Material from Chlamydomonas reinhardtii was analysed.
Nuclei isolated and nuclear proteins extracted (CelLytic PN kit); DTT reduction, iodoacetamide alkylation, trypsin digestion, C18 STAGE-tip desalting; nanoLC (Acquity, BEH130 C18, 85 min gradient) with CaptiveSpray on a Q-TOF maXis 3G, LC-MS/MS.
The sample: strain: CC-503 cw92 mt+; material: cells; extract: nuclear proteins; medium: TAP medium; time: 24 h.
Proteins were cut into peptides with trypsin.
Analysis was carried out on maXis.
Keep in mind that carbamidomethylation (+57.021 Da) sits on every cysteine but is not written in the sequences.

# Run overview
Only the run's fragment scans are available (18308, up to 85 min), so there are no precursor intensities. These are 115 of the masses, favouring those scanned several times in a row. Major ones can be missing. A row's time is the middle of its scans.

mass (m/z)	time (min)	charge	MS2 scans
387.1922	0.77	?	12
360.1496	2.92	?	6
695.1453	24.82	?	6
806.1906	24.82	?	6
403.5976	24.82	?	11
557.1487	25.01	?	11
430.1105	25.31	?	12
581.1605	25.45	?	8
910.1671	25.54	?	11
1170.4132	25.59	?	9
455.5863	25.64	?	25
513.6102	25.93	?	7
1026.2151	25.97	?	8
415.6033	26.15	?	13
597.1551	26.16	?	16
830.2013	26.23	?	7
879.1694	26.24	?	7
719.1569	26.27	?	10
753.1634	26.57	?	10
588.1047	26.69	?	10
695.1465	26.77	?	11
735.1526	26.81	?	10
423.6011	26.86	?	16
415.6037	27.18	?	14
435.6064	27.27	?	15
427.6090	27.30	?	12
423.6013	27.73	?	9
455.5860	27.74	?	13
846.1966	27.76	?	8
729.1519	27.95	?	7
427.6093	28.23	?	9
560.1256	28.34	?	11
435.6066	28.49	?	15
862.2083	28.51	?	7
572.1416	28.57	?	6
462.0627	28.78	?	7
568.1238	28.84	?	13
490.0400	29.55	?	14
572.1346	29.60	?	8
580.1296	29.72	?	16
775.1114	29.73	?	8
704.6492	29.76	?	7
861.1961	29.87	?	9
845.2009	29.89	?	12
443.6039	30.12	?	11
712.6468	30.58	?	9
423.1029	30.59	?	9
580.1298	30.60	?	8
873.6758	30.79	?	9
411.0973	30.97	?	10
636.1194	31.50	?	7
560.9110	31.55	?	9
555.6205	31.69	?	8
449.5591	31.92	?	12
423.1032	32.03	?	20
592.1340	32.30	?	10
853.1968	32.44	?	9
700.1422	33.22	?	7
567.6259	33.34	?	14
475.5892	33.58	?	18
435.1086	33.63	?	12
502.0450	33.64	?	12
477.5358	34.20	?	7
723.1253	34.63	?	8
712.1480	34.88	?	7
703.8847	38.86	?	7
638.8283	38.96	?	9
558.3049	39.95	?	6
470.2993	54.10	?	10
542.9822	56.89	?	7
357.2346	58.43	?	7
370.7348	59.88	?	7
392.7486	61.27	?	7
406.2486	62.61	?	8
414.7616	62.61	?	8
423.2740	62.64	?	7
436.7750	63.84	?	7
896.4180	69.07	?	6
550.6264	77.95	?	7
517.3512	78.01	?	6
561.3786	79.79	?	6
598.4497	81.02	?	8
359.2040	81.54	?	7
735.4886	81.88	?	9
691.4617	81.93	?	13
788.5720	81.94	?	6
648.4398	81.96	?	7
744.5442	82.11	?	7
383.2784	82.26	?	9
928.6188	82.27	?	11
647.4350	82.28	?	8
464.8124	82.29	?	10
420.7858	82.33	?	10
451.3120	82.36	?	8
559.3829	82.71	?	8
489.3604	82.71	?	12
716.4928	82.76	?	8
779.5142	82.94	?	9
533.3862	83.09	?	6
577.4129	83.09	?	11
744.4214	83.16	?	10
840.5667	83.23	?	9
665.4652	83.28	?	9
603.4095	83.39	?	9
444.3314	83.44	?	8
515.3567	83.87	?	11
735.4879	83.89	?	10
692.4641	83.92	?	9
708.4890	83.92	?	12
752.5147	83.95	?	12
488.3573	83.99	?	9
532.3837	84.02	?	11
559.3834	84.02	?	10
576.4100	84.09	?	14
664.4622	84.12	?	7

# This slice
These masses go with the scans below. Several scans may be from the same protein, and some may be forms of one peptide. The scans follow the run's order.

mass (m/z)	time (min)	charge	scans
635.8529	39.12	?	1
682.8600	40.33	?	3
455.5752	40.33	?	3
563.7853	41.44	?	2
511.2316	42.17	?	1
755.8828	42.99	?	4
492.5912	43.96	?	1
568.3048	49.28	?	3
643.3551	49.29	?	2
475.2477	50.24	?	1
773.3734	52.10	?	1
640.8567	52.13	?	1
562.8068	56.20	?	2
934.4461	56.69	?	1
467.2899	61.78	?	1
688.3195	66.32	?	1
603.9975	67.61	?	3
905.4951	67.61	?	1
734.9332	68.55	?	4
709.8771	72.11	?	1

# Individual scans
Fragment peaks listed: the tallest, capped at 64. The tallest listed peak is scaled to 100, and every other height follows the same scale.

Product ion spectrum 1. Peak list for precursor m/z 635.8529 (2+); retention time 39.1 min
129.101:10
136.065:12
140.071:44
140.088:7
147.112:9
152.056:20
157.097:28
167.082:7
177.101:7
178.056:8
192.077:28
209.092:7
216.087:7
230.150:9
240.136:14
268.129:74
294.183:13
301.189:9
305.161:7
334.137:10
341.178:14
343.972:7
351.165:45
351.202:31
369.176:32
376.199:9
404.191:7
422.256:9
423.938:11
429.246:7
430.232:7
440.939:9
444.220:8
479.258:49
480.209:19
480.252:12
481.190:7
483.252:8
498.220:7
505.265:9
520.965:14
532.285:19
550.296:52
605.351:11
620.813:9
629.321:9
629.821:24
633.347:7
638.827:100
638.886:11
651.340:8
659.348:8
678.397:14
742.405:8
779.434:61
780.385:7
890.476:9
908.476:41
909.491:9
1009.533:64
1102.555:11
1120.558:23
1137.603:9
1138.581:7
Ion assignments: 147.11 y1 +K | 629.32 y6 | 742.41 y7 +I | 301.19 b3 +ATK | 129.10 y1-H2O | 483.25 y5-NH3 | 1009.53 b10-H2O | 505.27 b10-H2O++
Likeliest peptide: ATKDLIEQAGPK (confidence 60%)

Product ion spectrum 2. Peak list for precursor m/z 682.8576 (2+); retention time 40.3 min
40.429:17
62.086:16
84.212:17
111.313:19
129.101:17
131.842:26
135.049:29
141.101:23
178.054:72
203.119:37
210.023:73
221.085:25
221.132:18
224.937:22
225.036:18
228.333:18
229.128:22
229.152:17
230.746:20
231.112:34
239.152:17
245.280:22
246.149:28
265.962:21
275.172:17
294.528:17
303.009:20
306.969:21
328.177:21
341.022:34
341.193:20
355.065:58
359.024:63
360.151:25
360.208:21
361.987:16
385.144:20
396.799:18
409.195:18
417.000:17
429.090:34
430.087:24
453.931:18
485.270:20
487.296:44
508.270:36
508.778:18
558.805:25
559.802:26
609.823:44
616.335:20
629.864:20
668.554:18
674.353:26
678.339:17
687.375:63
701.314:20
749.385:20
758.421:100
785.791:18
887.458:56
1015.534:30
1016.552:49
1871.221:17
Ion assignments: 487.30 y5 | 616.34 y6 +E | 687.38 y7 +A | 758.42 y8 +A | 887.46 y9 +E | 1015.53 y10 +K | 508.27 y10++ | 558.81 y11++ +T | 678.34 b6 | 749.39 b7 +A | 229.13 y2-NH3 | 231.11 b2-H2O | 221.13 a2 | 674.35 parent-NH3++
Likeliest peptide: FTTKEAAEAAVAR (confidence 99%)

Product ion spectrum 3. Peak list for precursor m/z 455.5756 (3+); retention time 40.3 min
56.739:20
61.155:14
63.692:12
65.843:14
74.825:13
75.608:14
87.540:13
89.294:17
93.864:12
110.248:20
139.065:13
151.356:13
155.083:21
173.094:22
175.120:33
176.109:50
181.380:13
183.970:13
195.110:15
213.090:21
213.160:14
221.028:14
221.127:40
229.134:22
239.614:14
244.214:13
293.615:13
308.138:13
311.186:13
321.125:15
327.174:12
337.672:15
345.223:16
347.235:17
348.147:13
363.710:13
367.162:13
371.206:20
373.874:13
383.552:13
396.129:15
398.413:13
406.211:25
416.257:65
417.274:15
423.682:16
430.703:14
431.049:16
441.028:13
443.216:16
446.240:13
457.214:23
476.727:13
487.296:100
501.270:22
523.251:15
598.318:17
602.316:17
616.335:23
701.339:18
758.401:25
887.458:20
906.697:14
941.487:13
The same neutral mass as scan 2, in a different charge state and at about the same time. The peaks in common include that scan's y5, y6 and y9.
Ion assignments: 175.12 y1 +R | 345.22 y3 +VA | 416.26 y4 +A | 487.30 y5 +A | 616.34 y6 +E | 758.40 y8 +AA | 887.46 y9 +E | 229.13 y2-NH3 | 598.32 y6-H2O | 430.70 b8-H2O++ | 221.13 a2
Likeliest peptide: FTTKEAAEAAVAR (confidence 99%)

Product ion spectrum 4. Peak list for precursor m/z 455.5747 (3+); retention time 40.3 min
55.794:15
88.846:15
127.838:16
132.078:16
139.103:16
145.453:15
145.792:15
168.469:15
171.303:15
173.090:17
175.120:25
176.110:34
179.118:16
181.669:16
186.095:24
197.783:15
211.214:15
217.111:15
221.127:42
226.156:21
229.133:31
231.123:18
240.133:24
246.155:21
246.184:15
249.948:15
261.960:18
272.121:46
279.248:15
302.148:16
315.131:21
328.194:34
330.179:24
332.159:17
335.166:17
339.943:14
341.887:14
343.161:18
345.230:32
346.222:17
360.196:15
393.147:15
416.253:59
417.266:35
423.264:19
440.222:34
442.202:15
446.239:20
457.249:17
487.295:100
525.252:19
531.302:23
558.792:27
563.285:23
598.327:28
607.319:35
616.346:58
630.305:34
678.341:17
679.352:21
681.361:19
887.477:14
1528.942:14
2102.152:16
Same neutral mass as scan 2, in a different charge state and at about the same time. The peaks in common include that scan's b6, y5 and y6.
Ion assignments: 175.12 y1 +R | 246.16 y2 +A | 345.23 y3 +V | 416.25 y4 +A | 487.30 y5 +A | 616.35 y6 +E | 607.32 b5 | 678.34 b6 +A | 229.13 y2-NH3 | 328.19 y3-NH3 | 598.33 y6-H2O | 332.16 b3-H2O | 231.12 b4-NH3++ | 221.13 a2 | 343.16 internal AAEA
Likeliest peptide: FTTKEAAEAAVAR (confidence 99%)

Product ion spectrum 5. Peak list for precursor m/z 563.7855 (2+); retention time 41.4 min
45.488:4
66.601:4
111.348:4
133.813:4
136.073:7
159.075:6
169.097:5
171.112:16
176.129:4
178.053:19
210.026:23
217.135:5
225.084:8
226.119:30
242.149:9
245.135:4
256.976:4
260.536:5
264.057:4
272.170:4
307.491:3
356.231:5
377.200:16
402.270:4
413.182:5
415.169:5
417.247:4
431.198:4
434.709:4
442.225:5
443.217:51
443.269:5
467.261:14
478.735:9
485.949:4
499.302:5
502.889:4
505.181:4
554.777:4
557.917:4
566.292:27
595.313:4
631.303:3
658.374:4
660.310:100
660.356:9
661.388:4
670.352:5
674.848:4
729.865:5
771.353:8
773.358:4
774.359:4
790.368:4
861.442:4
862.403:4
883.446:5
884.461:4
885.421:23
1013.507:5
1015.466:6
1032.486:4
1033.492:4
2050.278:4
Ion assignments: 377.20 y3 +MAR | 660.31 y6 +PAD | 885.42 y8 +PQ | 443.22 y8++ | 478.74 y9++ +A | 171.11 b2 +IG | 242.15 b3 +A | 467.26 b5 +PQ | 771.35 y7-NH3 | 434.71 y8-NH3++ | 554.78 parent-H2O++ | 169.10 internal AP | 226.12 internal PQ
Likeliest peptide: IGAPQPADMAR (confidence 90%)

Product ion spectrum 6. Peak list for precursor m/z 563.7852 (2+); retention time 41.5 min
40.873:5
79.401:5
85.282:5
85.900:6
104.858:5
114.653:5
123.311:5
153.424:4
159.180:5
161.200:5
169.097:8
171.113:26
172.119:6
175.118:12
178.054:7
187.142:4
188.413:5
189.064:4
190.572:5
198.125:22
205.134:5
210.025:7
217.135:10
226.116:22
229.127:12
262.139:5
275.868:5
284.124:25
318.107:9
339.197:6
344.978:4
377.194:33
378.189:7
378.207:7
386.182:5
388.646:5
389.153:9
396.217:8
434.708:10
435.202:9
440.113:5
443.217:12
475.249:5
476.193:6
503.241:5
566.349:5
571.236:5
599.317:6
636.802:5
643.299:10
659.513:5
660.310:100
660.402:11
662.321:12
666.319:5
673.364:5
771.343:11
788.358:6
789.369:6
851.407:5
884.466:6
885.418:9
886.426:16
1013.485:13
The same precursor as scan 5 and at about the same time. The peaks in common include that scan's b2, y3, y6, y8 and y8++.
Ion assignments: 175.12 y1 +R | 377.19 y3 +MA | 660.31 y6 +PAD | 788.36 y7 +Q | 885.42 y8 +P | 443.22 y8++ | 1013.49 y10 +GA | 171.11 b2 +IG | 339.20 b4 +AP | 229.13 y2-NH3 | 643.30 y6-NH3 | 771.34 y7-NH3 | 386.18 y7-NH3++ | 434.71 y8-NH3++ | 169.10 internal AP | 226.12 internal PQ | 284.12 internal PAD | 172.12 b2 isotope | 789.37 y7 isotope
Likeliest peptide: IGAPQPADMAR (confidence 99%)

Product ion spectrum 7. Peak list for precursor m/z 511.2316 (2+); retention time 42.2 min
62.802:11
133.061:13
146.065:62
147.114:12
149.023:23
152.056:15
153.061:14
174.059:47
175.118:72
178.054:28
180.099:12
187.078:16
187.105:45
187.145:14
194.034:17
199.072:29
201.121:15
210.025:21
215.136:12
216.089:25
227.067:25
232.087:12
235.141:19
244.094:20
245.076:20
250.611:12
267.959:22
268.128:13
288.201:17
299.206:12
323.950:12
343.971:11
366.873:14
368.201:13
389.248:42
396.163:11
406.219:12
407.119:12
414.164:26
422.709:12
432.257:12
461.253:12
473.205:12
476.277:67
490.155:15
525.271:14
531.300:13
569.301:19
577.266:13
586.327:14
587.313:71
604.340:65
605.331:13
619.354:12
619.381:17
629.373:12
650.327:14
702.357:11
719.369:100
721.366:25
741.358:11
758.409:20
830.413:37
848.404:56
Ion assignments: 175.12 y1 +R | 288.20 y2 +I | 389.25 y3 +T | 476.28 y4 +S | 604.34 y5 +Q | 719.37 y6 +D | 848.40 y7 +E | 174.06 b1 +(+42.01)-M | 586.33 y5-H2O | 587.31 y5-NH3 | 146.07 a1 | 187.15 internal TI-CO | 215.14 internal TI | 227.07 internal ED-H2O | 245.08 internal ED
Likeliest peptide: (+42.01)-MEDQSTIR (confidence 99%)

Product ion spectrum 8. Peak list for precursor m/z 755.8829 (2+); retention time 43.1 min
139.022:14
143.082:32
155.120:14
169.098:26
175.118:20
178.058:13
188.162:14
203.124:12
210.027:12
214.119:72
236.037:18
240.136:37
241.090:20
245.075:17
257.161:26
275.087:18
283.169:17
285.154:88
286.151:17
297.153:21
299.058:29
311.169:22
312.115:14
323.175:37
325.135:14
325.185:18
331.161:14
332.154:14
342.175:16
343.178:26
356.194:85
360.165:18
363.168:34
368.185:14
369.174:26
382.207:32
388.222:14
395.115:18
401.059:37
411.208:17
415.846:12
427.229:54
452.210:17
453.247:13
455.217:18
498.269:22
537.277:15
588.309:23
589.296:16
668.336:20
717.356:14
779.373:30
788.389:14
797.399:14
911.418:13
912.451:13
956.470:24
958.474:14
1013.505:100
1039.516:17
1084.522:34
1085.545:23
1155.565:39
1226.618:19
Ion assignments: 175.12 y1 +R | 588.31 y6 | 717.36 y7 +E | 788.39 y8 +A | 956.47 y10 +PA | 1013.51 y11 +G | 1084.52 y12 +A | 1155.57 y13 +A | 1226.62 y14 +A | 143.08 b2 +AA | 214.12 b3 +A | 285.15 b4 +A | 356.19 b5 +A | 427.23 b6 +A | 498.27 b7 +A | 537.28 b8-H2O | 257.16 a4 | 169.10 internal PA | 240.14 internal PAA | 297.15 internal AAGP | 369.17 internal PAAE
Likeliest peptide: AAAAAAAGPAAEAEAAAR (confidence 99%)

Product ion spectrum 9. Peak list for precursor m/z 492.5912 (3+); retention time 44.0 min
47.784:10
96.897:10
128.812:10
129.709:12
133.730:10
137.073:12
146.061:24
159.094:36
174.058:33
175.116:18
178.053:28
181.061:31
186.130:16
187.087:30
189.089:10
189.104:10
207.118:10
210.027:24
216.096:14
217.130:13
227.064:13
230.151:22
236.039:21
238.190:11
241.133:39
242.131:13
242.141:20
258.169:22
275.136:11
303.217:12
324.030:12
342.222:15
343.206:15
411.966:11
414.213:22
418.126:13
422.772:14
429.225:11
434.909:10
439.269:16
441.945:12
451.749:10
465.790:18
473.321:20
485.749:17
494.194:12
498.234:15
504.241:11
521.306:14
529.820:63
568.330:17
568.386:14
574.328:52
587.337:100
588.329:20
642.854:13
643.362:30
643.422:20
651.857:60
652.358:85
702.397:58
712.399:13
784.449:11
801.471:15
Ion assignments: 175.12 y1 +R | 303.22 y2 +K | 473.32 y4 +LG | 465.79 y8++ | 529.82 y9++ +Q | 587.34 y10++ +D | 651.86 y11++ +E | 434.91 y11+++ | 174.06 b1 +(+42.01)-M | 418.13 b3 +ED | 342.22 y3-H2O | 343.21 y3-NH3 | 521.31 y9-NH3++ | 642.85 y11-H2O++ | 146.06 a1 | 652.36 y11++ isotope
Likeliest peptide: (+42.01)-MEDQSTIRLGKR (confidence 99%)

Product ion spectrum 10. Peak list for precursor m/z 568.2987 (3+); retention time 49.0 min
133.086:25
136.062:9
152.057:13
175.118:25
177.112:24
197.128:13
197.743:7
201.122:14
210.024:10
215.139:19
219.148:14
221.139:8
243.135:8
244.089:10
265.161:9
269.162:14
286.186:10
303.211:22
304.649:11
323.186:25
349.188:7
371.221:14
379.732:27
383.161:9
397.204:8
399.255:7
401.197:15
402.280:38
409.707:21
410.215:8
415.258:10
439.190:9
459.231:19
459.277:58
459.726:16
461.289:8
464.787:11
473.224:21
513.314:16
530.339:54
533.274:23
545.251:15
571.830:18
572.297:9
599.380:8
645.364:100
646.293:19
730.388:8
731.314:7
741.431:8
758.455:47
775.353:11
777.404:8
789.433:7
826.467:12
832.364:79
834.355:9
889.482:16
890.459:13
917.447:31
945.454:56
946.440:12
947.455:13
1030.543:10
Ion assignments: 175.12 y1 +R | 303.21 y2 +K | 402.28 y3 +V | 530.34 y4 +Q | 645.36 y5 +D | 323.19 y5++ | 758.46 y6 +L | 379.73 y6++ | 464.79 y8++ +GL | 646.29 b5 | 775.35 b6 +E | 832.36 b7 +G | 945.45 b8 +L | 473.22 b8++ | 286.19 y2-NH3 | 513.31 y4-NH3 | 741.43 y6-NH3 | 371.22 y6-NH3++ | 917.45 a8 | 545.25 internal CRLD
Likeliest peptide: TCRLDEGLLDQVKR (confidence 99%)

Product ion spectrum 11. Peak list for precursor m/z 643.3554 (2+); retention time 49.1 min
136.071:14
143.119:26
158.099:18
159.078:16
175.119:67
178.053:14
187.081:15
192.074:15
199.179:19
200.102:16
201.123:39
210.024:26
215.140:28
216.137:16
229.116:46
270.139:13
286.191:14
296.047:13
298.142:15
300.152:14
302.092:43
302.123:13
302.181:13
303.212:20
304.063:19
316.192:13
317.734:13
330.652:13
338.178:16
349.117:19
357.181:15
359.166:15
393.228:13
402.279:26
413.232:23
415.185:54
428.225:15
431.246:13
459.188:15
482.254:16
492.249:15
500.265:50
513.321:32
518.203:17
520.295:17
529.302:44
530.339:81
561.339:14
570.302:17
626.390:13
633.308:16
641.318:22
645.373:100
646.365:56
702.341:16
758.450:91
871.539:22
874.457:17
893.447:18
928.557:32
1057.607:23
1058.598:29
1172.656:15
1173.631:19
Compared with scan 10, the neutral mass is about 417.18 Da lighter. Shared peaks include that scan's y1, y2, y3, y4, y5 and y6. Shifted by that mass: that scan's b5 to 229.12 (b2 here), b7 to 415.19 (b4 here).
Ion assignments: 175.12 y1 +R | 303.21 y2 +K | 402.28 y3 +V | 530.34 y4 +Q | 645.37 y5 +D | 758.45 y6 +L | 871.54 y7 +L | 928.56 y8 +G | 1057.61 y9 +E | 529.30 y9++ | 229.12 b2 +LD | 415.19 b4 +EG | 286.19 y2-NH3 | 513.32 y4-NH3 | 520.30 y9-H2O++ | 201.12 a2 | 300.15 internal EGL
Likeliest peptide: LDEGLLDQVKR (confidence 99%)

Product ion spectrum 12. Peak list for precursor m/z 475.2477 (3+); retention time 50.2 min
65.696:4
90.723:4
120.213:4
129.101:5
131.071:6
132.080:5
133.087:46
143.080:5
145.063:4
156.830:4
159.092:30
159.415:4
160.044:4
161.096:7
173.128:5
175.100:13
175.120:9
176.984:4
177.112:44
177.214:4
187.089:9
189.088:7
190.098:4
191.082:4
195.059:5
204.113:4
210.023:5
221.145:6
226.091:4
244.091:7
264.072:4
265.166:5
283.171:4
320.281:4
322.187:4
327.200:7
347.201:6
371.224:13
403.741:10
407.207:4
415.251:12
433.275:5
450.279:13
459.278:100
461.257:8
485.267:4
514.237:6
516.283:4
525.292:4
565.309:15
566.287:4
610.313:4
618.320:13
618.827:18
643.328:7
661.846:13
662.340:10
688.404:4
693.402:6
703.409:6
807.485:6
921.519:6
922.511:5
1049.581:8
Ion assignments: 175.12 y1 +R | 322.19 y2 +F | 450.28 y3 +K | 565.31 y4 +D | 693.40 y5 +K | 347.20 y5++ | 403.74 y6++ +L | 921.52 y7 +D | 461.26 y7++ | 1049.58 y8 +Q | 525.29 y8++ | 618.32 y9++ +W | 661.85 y10++ +S | 189.09 b2 +TS | 516.28 y8-H2O++ | 159.09 imm W | 618.83 y9++ isotope
Likeliest peptide: TSWQDLKDKFR (confidence 99%)

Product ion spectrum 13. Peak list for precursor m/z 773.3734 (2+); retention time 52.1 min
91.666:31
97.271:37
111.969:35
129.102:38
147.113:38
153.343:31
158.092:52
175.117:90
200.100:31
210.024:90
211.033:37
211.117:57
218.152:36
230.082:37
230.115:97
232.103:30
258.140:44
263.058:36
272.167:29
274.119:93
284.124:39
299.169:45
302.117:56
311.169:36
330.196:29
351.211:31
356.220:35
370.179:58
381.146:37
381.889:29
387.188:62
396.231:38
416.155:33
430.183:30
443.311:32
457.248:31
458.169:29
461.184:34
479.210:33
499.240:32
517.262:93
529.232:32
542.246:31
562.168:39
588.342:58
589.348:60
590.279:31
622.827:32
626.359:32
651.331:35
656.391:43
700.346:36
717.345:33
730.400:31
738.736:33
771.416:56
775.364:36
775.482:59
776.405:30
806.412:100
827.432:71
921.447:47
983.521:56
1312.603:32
Ion assignments: 147.11 y1 +K | 517.26 y5 | 827.43 y8 +GPR | 983.52 y10 +GV | 622.83 y12++ +NF | 302.12 b2 +DW | 416.16 b3 +N | 1312.60 b12 | 129.10 y1-H2O | 274.12 a2
Likeliest peptide: DWNFGVGPRPGESK (confidence 99%)

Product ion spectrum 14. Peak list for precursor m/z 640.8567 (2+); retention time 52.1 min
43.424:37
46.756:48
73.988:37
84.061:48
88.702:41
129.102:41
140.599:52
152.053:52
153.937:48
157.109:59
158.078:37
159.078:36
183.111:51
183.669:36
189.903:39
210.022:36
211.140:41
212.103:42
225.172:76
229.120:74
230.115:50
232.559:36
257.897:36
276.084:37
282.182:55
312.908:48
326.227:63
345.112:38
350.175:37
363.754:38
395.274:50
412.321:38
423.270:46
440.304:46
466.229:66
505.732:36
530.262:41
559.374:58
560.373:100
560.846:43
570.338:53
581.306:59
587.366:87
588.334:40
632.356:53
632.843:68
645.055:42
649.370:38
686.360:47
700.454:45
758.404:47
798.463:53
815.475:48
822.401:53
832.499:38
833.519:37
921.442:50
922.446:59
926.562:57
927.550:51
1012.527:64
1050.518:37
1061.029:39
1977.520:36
Ion assignments: 440.30 b4 | 587.37 b5 +F | 700.45 b6 +I | 815.48 b7 +D | 423.27 b4-NH3 | 570.34 b5-NH3 | 798.46 b7-NH3 | 559.37 a5 | 632.36 parent-NH3++
Likeliest peptide: RLAVFIDRYQ (confidence 90%)

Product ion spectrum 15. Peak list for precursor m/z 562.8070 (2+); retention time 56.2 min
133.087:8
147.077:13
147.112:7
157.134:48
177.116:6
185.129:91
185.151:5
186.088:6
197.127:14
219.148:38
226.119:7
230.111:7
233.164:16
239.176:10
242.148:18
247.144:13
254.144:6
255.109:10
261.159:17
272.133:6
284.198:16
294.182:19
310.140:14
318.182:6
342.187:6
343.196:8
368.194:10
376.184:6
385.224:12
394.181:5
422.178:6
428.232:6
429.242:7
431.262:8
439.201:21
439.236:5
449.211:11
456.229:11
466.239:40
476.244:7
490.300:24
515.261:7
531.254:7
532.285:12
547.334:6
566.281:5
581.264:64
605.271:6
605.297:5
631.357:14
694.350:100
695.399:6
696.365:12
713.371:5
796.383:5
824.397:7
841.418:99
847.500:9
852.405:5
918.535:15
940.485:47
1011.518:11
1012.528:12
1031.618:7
Ion assignments: 147.08 y1 +Q | 310.14 y2 +Y | 466.24 y3 +R | 581.26 y4 +D | 694.35 y5 +I | 841.42 y6 +F | 940.49 y7 +V | 1011.52 y8 +A | 185.13 b2 +LA | 284.20 b3 +V | 431.26 b4 +F | 449.21 y3-NH3 | 824.40 y6-NH3 | 157.13 a2 | 219.15 internal VF-CO | 233.16 internal FI-CO | 247.14 internal VF | 261.16 internal FI | 272.13 internal DR | 318.18 internal AVF | 376.18 internal FID | 532.29 internal FIDR | 1012.53 y8 isotope
Likeliest peptide: LAVFIDRYQ (confidence 99%)

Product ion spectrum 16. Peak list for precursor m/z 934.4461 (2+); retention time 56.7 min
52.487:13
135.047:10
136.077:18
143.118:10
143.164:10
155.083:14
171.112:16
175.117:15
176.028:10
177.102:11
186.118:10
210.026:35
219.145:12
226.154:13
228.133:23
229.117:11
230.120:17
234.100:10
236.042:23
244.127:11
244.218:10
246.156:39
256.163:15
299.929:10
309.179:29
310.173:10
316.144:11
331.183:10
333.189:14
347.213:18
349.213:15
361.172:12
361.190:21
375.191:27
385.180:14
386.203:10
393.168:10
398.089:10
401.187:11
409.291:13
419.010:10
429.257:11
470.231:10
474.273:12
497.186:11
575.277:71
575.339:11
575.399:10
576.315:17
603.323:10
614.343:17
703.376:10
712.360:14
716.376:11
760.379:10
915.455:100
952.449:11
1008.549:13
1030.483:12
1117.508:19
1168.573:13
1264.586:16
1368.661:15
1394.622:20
Ion assignments: 175.12 y1 +R | 246.16 y2 +A | 375.19 y3 +E | 575.28 y5 +AE | 915.46 y8 +PKD | 1030.48 y9 +D | 1117.51 y10 +S | 1264.59 y11 +F | 171.11 b2 +GL | 228.13 b3 +G | 474.27 b5 +FV | 603.32 b6 +E | 952.45 b9 +FSD | 143.12 a2
Likeliest peptide: GLGFVEFSDPKDAEEAR at M+1 (confidence 90%)

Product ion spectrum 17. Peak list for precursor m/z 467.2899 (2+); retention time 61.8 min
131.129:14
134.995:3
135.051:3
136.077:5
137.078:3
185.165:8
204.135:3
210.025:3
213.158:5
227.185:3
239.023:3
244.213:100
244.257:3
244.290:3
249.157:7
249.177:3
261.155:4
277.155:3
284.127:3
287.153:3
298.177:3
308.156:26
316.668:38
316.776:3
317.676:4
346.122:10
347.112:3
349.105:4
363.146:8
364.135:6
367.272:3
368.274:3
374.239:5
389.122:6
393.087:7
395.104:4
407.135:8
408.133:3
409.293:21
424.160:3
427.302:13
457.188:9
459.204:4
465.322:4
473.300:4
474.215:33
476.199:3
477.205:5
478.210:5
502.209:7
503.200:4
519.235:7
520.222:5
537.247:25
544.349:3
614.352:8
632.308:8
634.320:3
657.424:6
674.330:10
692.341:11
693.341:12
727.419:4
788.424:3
Ion assignments: nothing assigned
Likeliest peptide: not identified

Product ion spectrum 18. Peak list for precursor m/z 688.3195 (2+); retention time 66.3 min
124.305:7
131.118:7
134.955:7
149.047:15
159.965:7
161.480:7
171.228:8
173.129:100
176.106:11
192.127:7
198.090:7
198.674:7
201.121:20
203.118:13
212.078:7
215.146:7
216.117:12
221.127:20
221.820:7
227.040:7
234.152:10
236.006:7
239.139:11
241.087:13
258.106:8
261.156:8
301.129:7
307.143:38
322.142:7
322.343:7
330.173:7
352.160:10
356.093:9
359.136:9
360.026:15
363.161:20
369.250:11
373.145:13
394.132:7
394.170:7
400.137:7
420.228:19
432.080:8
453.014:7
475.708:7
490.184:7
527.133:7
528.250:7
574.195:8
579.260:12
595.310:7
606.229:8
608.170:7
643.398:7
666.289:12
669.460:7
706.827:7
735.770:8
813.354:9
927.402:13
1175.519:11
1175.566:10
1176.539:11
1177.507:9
Ion assignments: 307.14 y2 +CK | 420.23 y3 +L | 666.29 y5 +MD | 813.35 y6 +F | 927.40 y7 +N | 1175.52 y9 +FT | 201.12 b2 +TV | 579.26 y9-H2O++ | 173.13 a2 | 363.16 internal FTN
Likeliest peptide: TVFTNFMDLCK (confidence 99%)

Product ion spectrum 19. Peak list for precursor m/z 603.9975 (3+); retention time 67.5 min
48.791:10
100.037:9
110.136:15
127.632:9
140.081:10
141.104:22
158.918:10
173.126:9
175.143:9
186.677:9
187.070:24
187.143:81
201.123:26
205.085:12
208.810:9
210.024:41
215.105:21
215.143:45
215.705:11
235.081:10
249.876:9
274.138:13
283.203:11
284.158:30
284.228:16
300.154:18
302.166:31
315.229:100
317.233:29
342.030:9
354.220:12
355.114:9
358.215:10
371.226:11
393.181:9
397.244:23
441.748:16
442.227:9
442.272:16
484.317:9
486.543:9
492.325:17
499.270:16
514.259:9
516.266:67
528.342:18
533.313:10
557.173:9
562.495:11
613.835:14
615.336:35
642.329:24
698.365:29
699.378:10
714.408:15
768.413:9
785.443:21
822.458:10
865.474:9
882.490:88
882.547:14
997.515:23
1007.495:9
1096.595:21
Ion assignments: 516.27 y4 | 615.34 y5 +V | 785.44 y7 +AV | 882.49 y8 +P | 441.75 y8++ | 997.52 y9 +D | 499.27 y9++ | 698.37 y13++ | 215.14 b2 +TL | 302.17 b3 +S | 528.34 b5 +LL | 714.41 b7 +GE | 1096.60 b11 | 442.23 y3-NH3 | 768.41 y7-NH3 | 865.47 y8-NH3 | 284.16 b3-H2O | 397.24 b4-H2O | 187.14 a2 | 187.07 internal GE | 201.12 internal LS | 300.15 internal LGE | 371.23 internal SLLG
Likeliest peptide: TLSLLGEVDPAVVGHFR (confidence 99%)

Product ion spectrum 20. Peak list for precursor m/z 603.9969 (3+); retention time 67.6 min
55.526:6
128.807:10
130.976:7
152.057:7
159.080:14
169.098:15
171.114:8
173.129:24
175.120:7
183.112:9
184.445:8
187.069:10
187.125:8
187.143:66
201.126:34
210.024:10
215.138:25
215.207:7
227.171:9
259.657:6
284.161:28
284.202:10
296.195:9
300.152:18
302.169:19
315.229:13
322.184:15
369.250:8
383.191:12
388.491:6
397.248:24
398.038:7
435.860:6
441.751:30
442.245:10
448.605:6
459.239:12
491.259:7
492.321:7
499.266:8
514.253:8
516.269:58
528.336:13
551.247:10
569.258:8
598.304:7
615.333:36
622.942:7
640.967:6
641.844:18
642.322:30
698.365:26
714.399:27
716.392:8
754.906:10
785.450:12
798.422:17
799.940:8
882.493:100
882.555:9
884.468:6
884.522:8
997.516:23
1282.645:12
Same precursor as scan 19 and at about the same time. Shared peaks include scan 19's y4, y5, y7, y8, y8++, y9, y9++ and y13++.
Ion assignments: 175.12 y1 +R | 322.18 y2 +F | 459.24 y3 +H | 516.27 y4 +G | 615.33 y5 +V | 785.45 y7 +AV | 882.49 y8 +P | 441.75 y8++ | 997.52 y9 +D | 499.27 y9++ | 1282.65 y12 +GEV | 698.37 y13++ +L | 754.91 y14++ +L | 798.42 y15++ +S | 215.14 b2 +TL | 302.17 b3 +S | 528.34 b5 +LL | 714.40 b7 +GE | 598.30 y5-NH3 | 284.16 b3-H2O | 397.25 b4-H2O | 187.14 a2 | 169.10 internal PA | 187.07 internal GE | 300.15 internal LGE | 383.19 internal VDPA
Likeliest peptide: TLSLLGEVDPAVVGHFR (confidence 99%)

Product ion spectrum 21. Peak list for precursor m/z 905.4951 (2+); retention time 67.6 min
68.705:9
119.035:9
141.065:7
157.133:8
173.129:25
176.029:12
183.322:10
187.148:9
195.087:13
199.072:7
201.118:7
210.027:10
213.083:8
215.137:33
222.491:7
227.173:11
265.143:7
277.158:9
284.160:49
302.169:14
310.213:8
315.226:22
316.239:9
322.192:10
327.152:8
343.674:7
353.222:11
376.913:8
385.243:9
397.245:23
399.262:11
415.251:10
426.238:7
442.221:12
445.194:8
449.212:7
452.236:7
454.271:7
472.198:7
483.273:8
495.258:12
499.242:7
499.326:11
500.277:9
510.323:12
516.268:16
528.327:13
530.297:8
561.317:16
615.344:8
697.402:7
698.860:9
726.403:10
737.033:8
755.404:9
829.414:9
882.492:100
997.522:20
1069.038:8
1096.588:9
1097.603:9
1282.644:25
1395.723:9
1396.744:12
The same neutral mass as scan 19, at another charge and at about the same time. Shared peaks include scan 19's b2, b3, b11, y4, y5, y8 and y9.
Ion assignments: 322.19 y2 +FR | 516.27 y4 +GH | 615.34 y5 +V | 882.49 y8 +PAV | 997.52 y9 +D | 1282.64 y12 +GEV | 1395.72 y13 +L | 215.14 b2 +TL | 302.17 b3 +S | 415.25 b4 +L | 1096.59 b11 | 442.22 y3-NH3 | 499.24 y4-NH3 | 284.16 b3-H2O | 397.25 b4-H2O | 510.32 b5-H2O | 195.09 internal GH | 227.17 internal LL
Likeliest peptide: TLSLLGEVDPAVVGHFR (confidence 99%)

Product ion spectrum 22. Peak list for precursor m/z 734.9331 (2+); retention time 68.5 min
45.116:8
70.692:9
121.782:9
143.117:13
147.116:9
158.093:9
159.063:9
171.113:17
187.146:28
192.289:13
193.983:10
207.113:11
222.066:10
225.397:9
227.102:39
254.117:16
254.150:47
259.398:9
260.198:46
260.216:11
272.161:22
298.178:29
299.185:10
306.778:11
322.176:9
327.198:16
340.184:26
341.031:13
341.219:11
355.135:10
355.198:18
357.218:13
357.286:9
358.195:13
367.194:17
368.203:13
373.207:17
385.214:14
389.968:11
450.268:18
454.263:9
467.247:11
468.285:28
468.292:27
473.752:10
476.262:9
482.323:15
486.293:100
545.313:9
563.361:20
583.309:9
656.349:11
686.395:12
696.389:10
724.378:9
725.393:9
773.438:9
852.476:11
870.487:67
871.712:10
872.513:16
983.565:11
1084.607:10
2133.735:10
Ion assignments: 260.20 y2 +LK | 686.40 y6 | 773.44 y7 +S | 1084.61 y10 +TLP | 171.11 b2 +GI | 272.16 b3 +T | 486.29 b5 +LT | 870.49 b9 | 983.57 b10 +L | 254.15 b3-H2O | 468.29 b5-H2O | 852.48 b9-H2O | 143.12 a2 | 322.18 internal LPE-H2O | 340.18 internal LPE
Likeliest peptide: GITLTLPSSLPELK (confidence 99%)

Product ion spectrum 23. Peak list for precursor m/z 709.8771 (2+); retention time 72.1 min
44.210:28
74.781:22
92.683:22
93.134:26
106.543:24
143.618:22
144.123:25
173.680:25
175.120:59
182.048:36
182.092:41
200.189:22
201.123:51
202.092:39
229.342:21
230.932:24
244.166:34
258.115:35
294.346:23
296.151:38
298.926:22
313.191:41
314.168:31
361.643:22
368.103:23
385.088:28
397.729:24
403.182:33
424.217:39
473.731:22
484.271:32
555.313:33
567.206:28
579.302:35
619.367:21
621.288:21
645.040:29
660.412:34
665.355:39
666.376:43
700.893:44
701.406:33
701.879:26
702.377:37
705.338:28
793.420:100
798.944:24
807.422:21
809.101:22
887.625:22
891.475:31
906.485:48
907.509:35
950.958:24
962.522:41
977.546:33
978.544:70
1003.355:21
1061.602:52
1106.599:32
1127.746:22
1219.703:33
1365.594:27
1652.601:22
Ion assignments: 175.12 y1 +R | 665.36 y5 | 793.42 y6 +Q | 977.55 y8 +AL | 1106.60 y9 +E | 313.19 b3 +QAL | 182.09 b2-H2O | 424.22 b4-H2O | 978.54 b9-H2O | 700.89 parent-H2O++
Likeliest peptide: QALEALQELFTR (confidence 50%)

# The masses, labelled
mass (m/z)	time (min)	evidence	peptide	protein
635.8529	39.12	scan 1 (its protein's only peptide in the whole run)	ATKDLIEQAGPK (uncertain)	Saposin B-type domain-containing protein (A8J2L8), if the peptide is right (rests on one peptide)
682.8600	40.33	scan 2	FTTKEAAEAAVAR	GBP1
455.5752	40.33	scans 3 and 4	FTTKEAAEAAVAR	GBP1
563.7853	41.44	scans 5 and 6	IGAPQPADMAR	RNA helicase (A8JGT1)
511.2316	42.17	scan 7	(+42.01)-MEDQSTIR	GBP1
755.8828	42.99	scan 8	AAAAAAAGPAAEAEAAAR	Small-subunit processome Utp21 domain-containing protein (A0A2K3DCA0)
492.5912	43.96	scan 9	(+42.01)-MEDQSTIRLGKR	GBP1
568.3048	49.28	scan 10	TCRLDEGLLDQVKR	RNA helicase (A8JGT1)
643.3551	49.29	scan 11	LDEGLLDQVKR	RNA helicase (A8JGT1)
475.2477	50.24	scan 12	TSWQDLKDKFR	GBP1
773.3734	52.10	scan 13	DWNFGVGPRPGESK	CCAAT-binding factor domain-containing protein (A0A2K3DBU2)
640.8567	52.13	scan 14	RLAVFIDRYQ	GBP1
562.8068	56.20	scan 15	LAVFIDRYQ	GBP1
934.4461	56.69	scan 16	GLGFVEFSDPKDAEEAR at M+1	RRM domain-containing protein (A0A2K3E780)
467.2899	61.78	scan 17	no label	-
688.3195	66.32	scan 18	TVFTNFMDLCK	Eukaryotic translation initiation factor 2 subunit beta (A0A2K3D4U8)
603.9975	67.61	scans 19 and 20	TLSLLGEVDPAVVGHFR	RNA helicase (A8JGT1)
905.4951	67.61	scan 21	TLSLLGEVDPAVVGHFR	RNA helicase (A8JGT1)
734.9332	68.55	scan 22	GITLTLPSSLPELK	RNA helicase (A8JGT1)
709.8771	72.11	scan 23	QALEALQELFTR (uncertain)	CCAAT-binding factor domain-containing protein (A0A2K3DBU2), if the peptide is right

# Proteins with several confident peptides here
- Scans 2, 3, 4, 7, 9, 12, 14 and 15: 6 peptides of Gbp1p (GBP1, Q39568). These scans cover residues 1-12, 22-32, 190-202 and 212-221 of its 221 residues.
- Scans 5, 6, 10, 11, 19, 20, 21 and 22: 5 peptides of RNA helicase (CHLRE_02g118300v5, A8JGT1). These scans cover residues 485-495, 501-517, 588-601 and 632-645 of its 737 residues.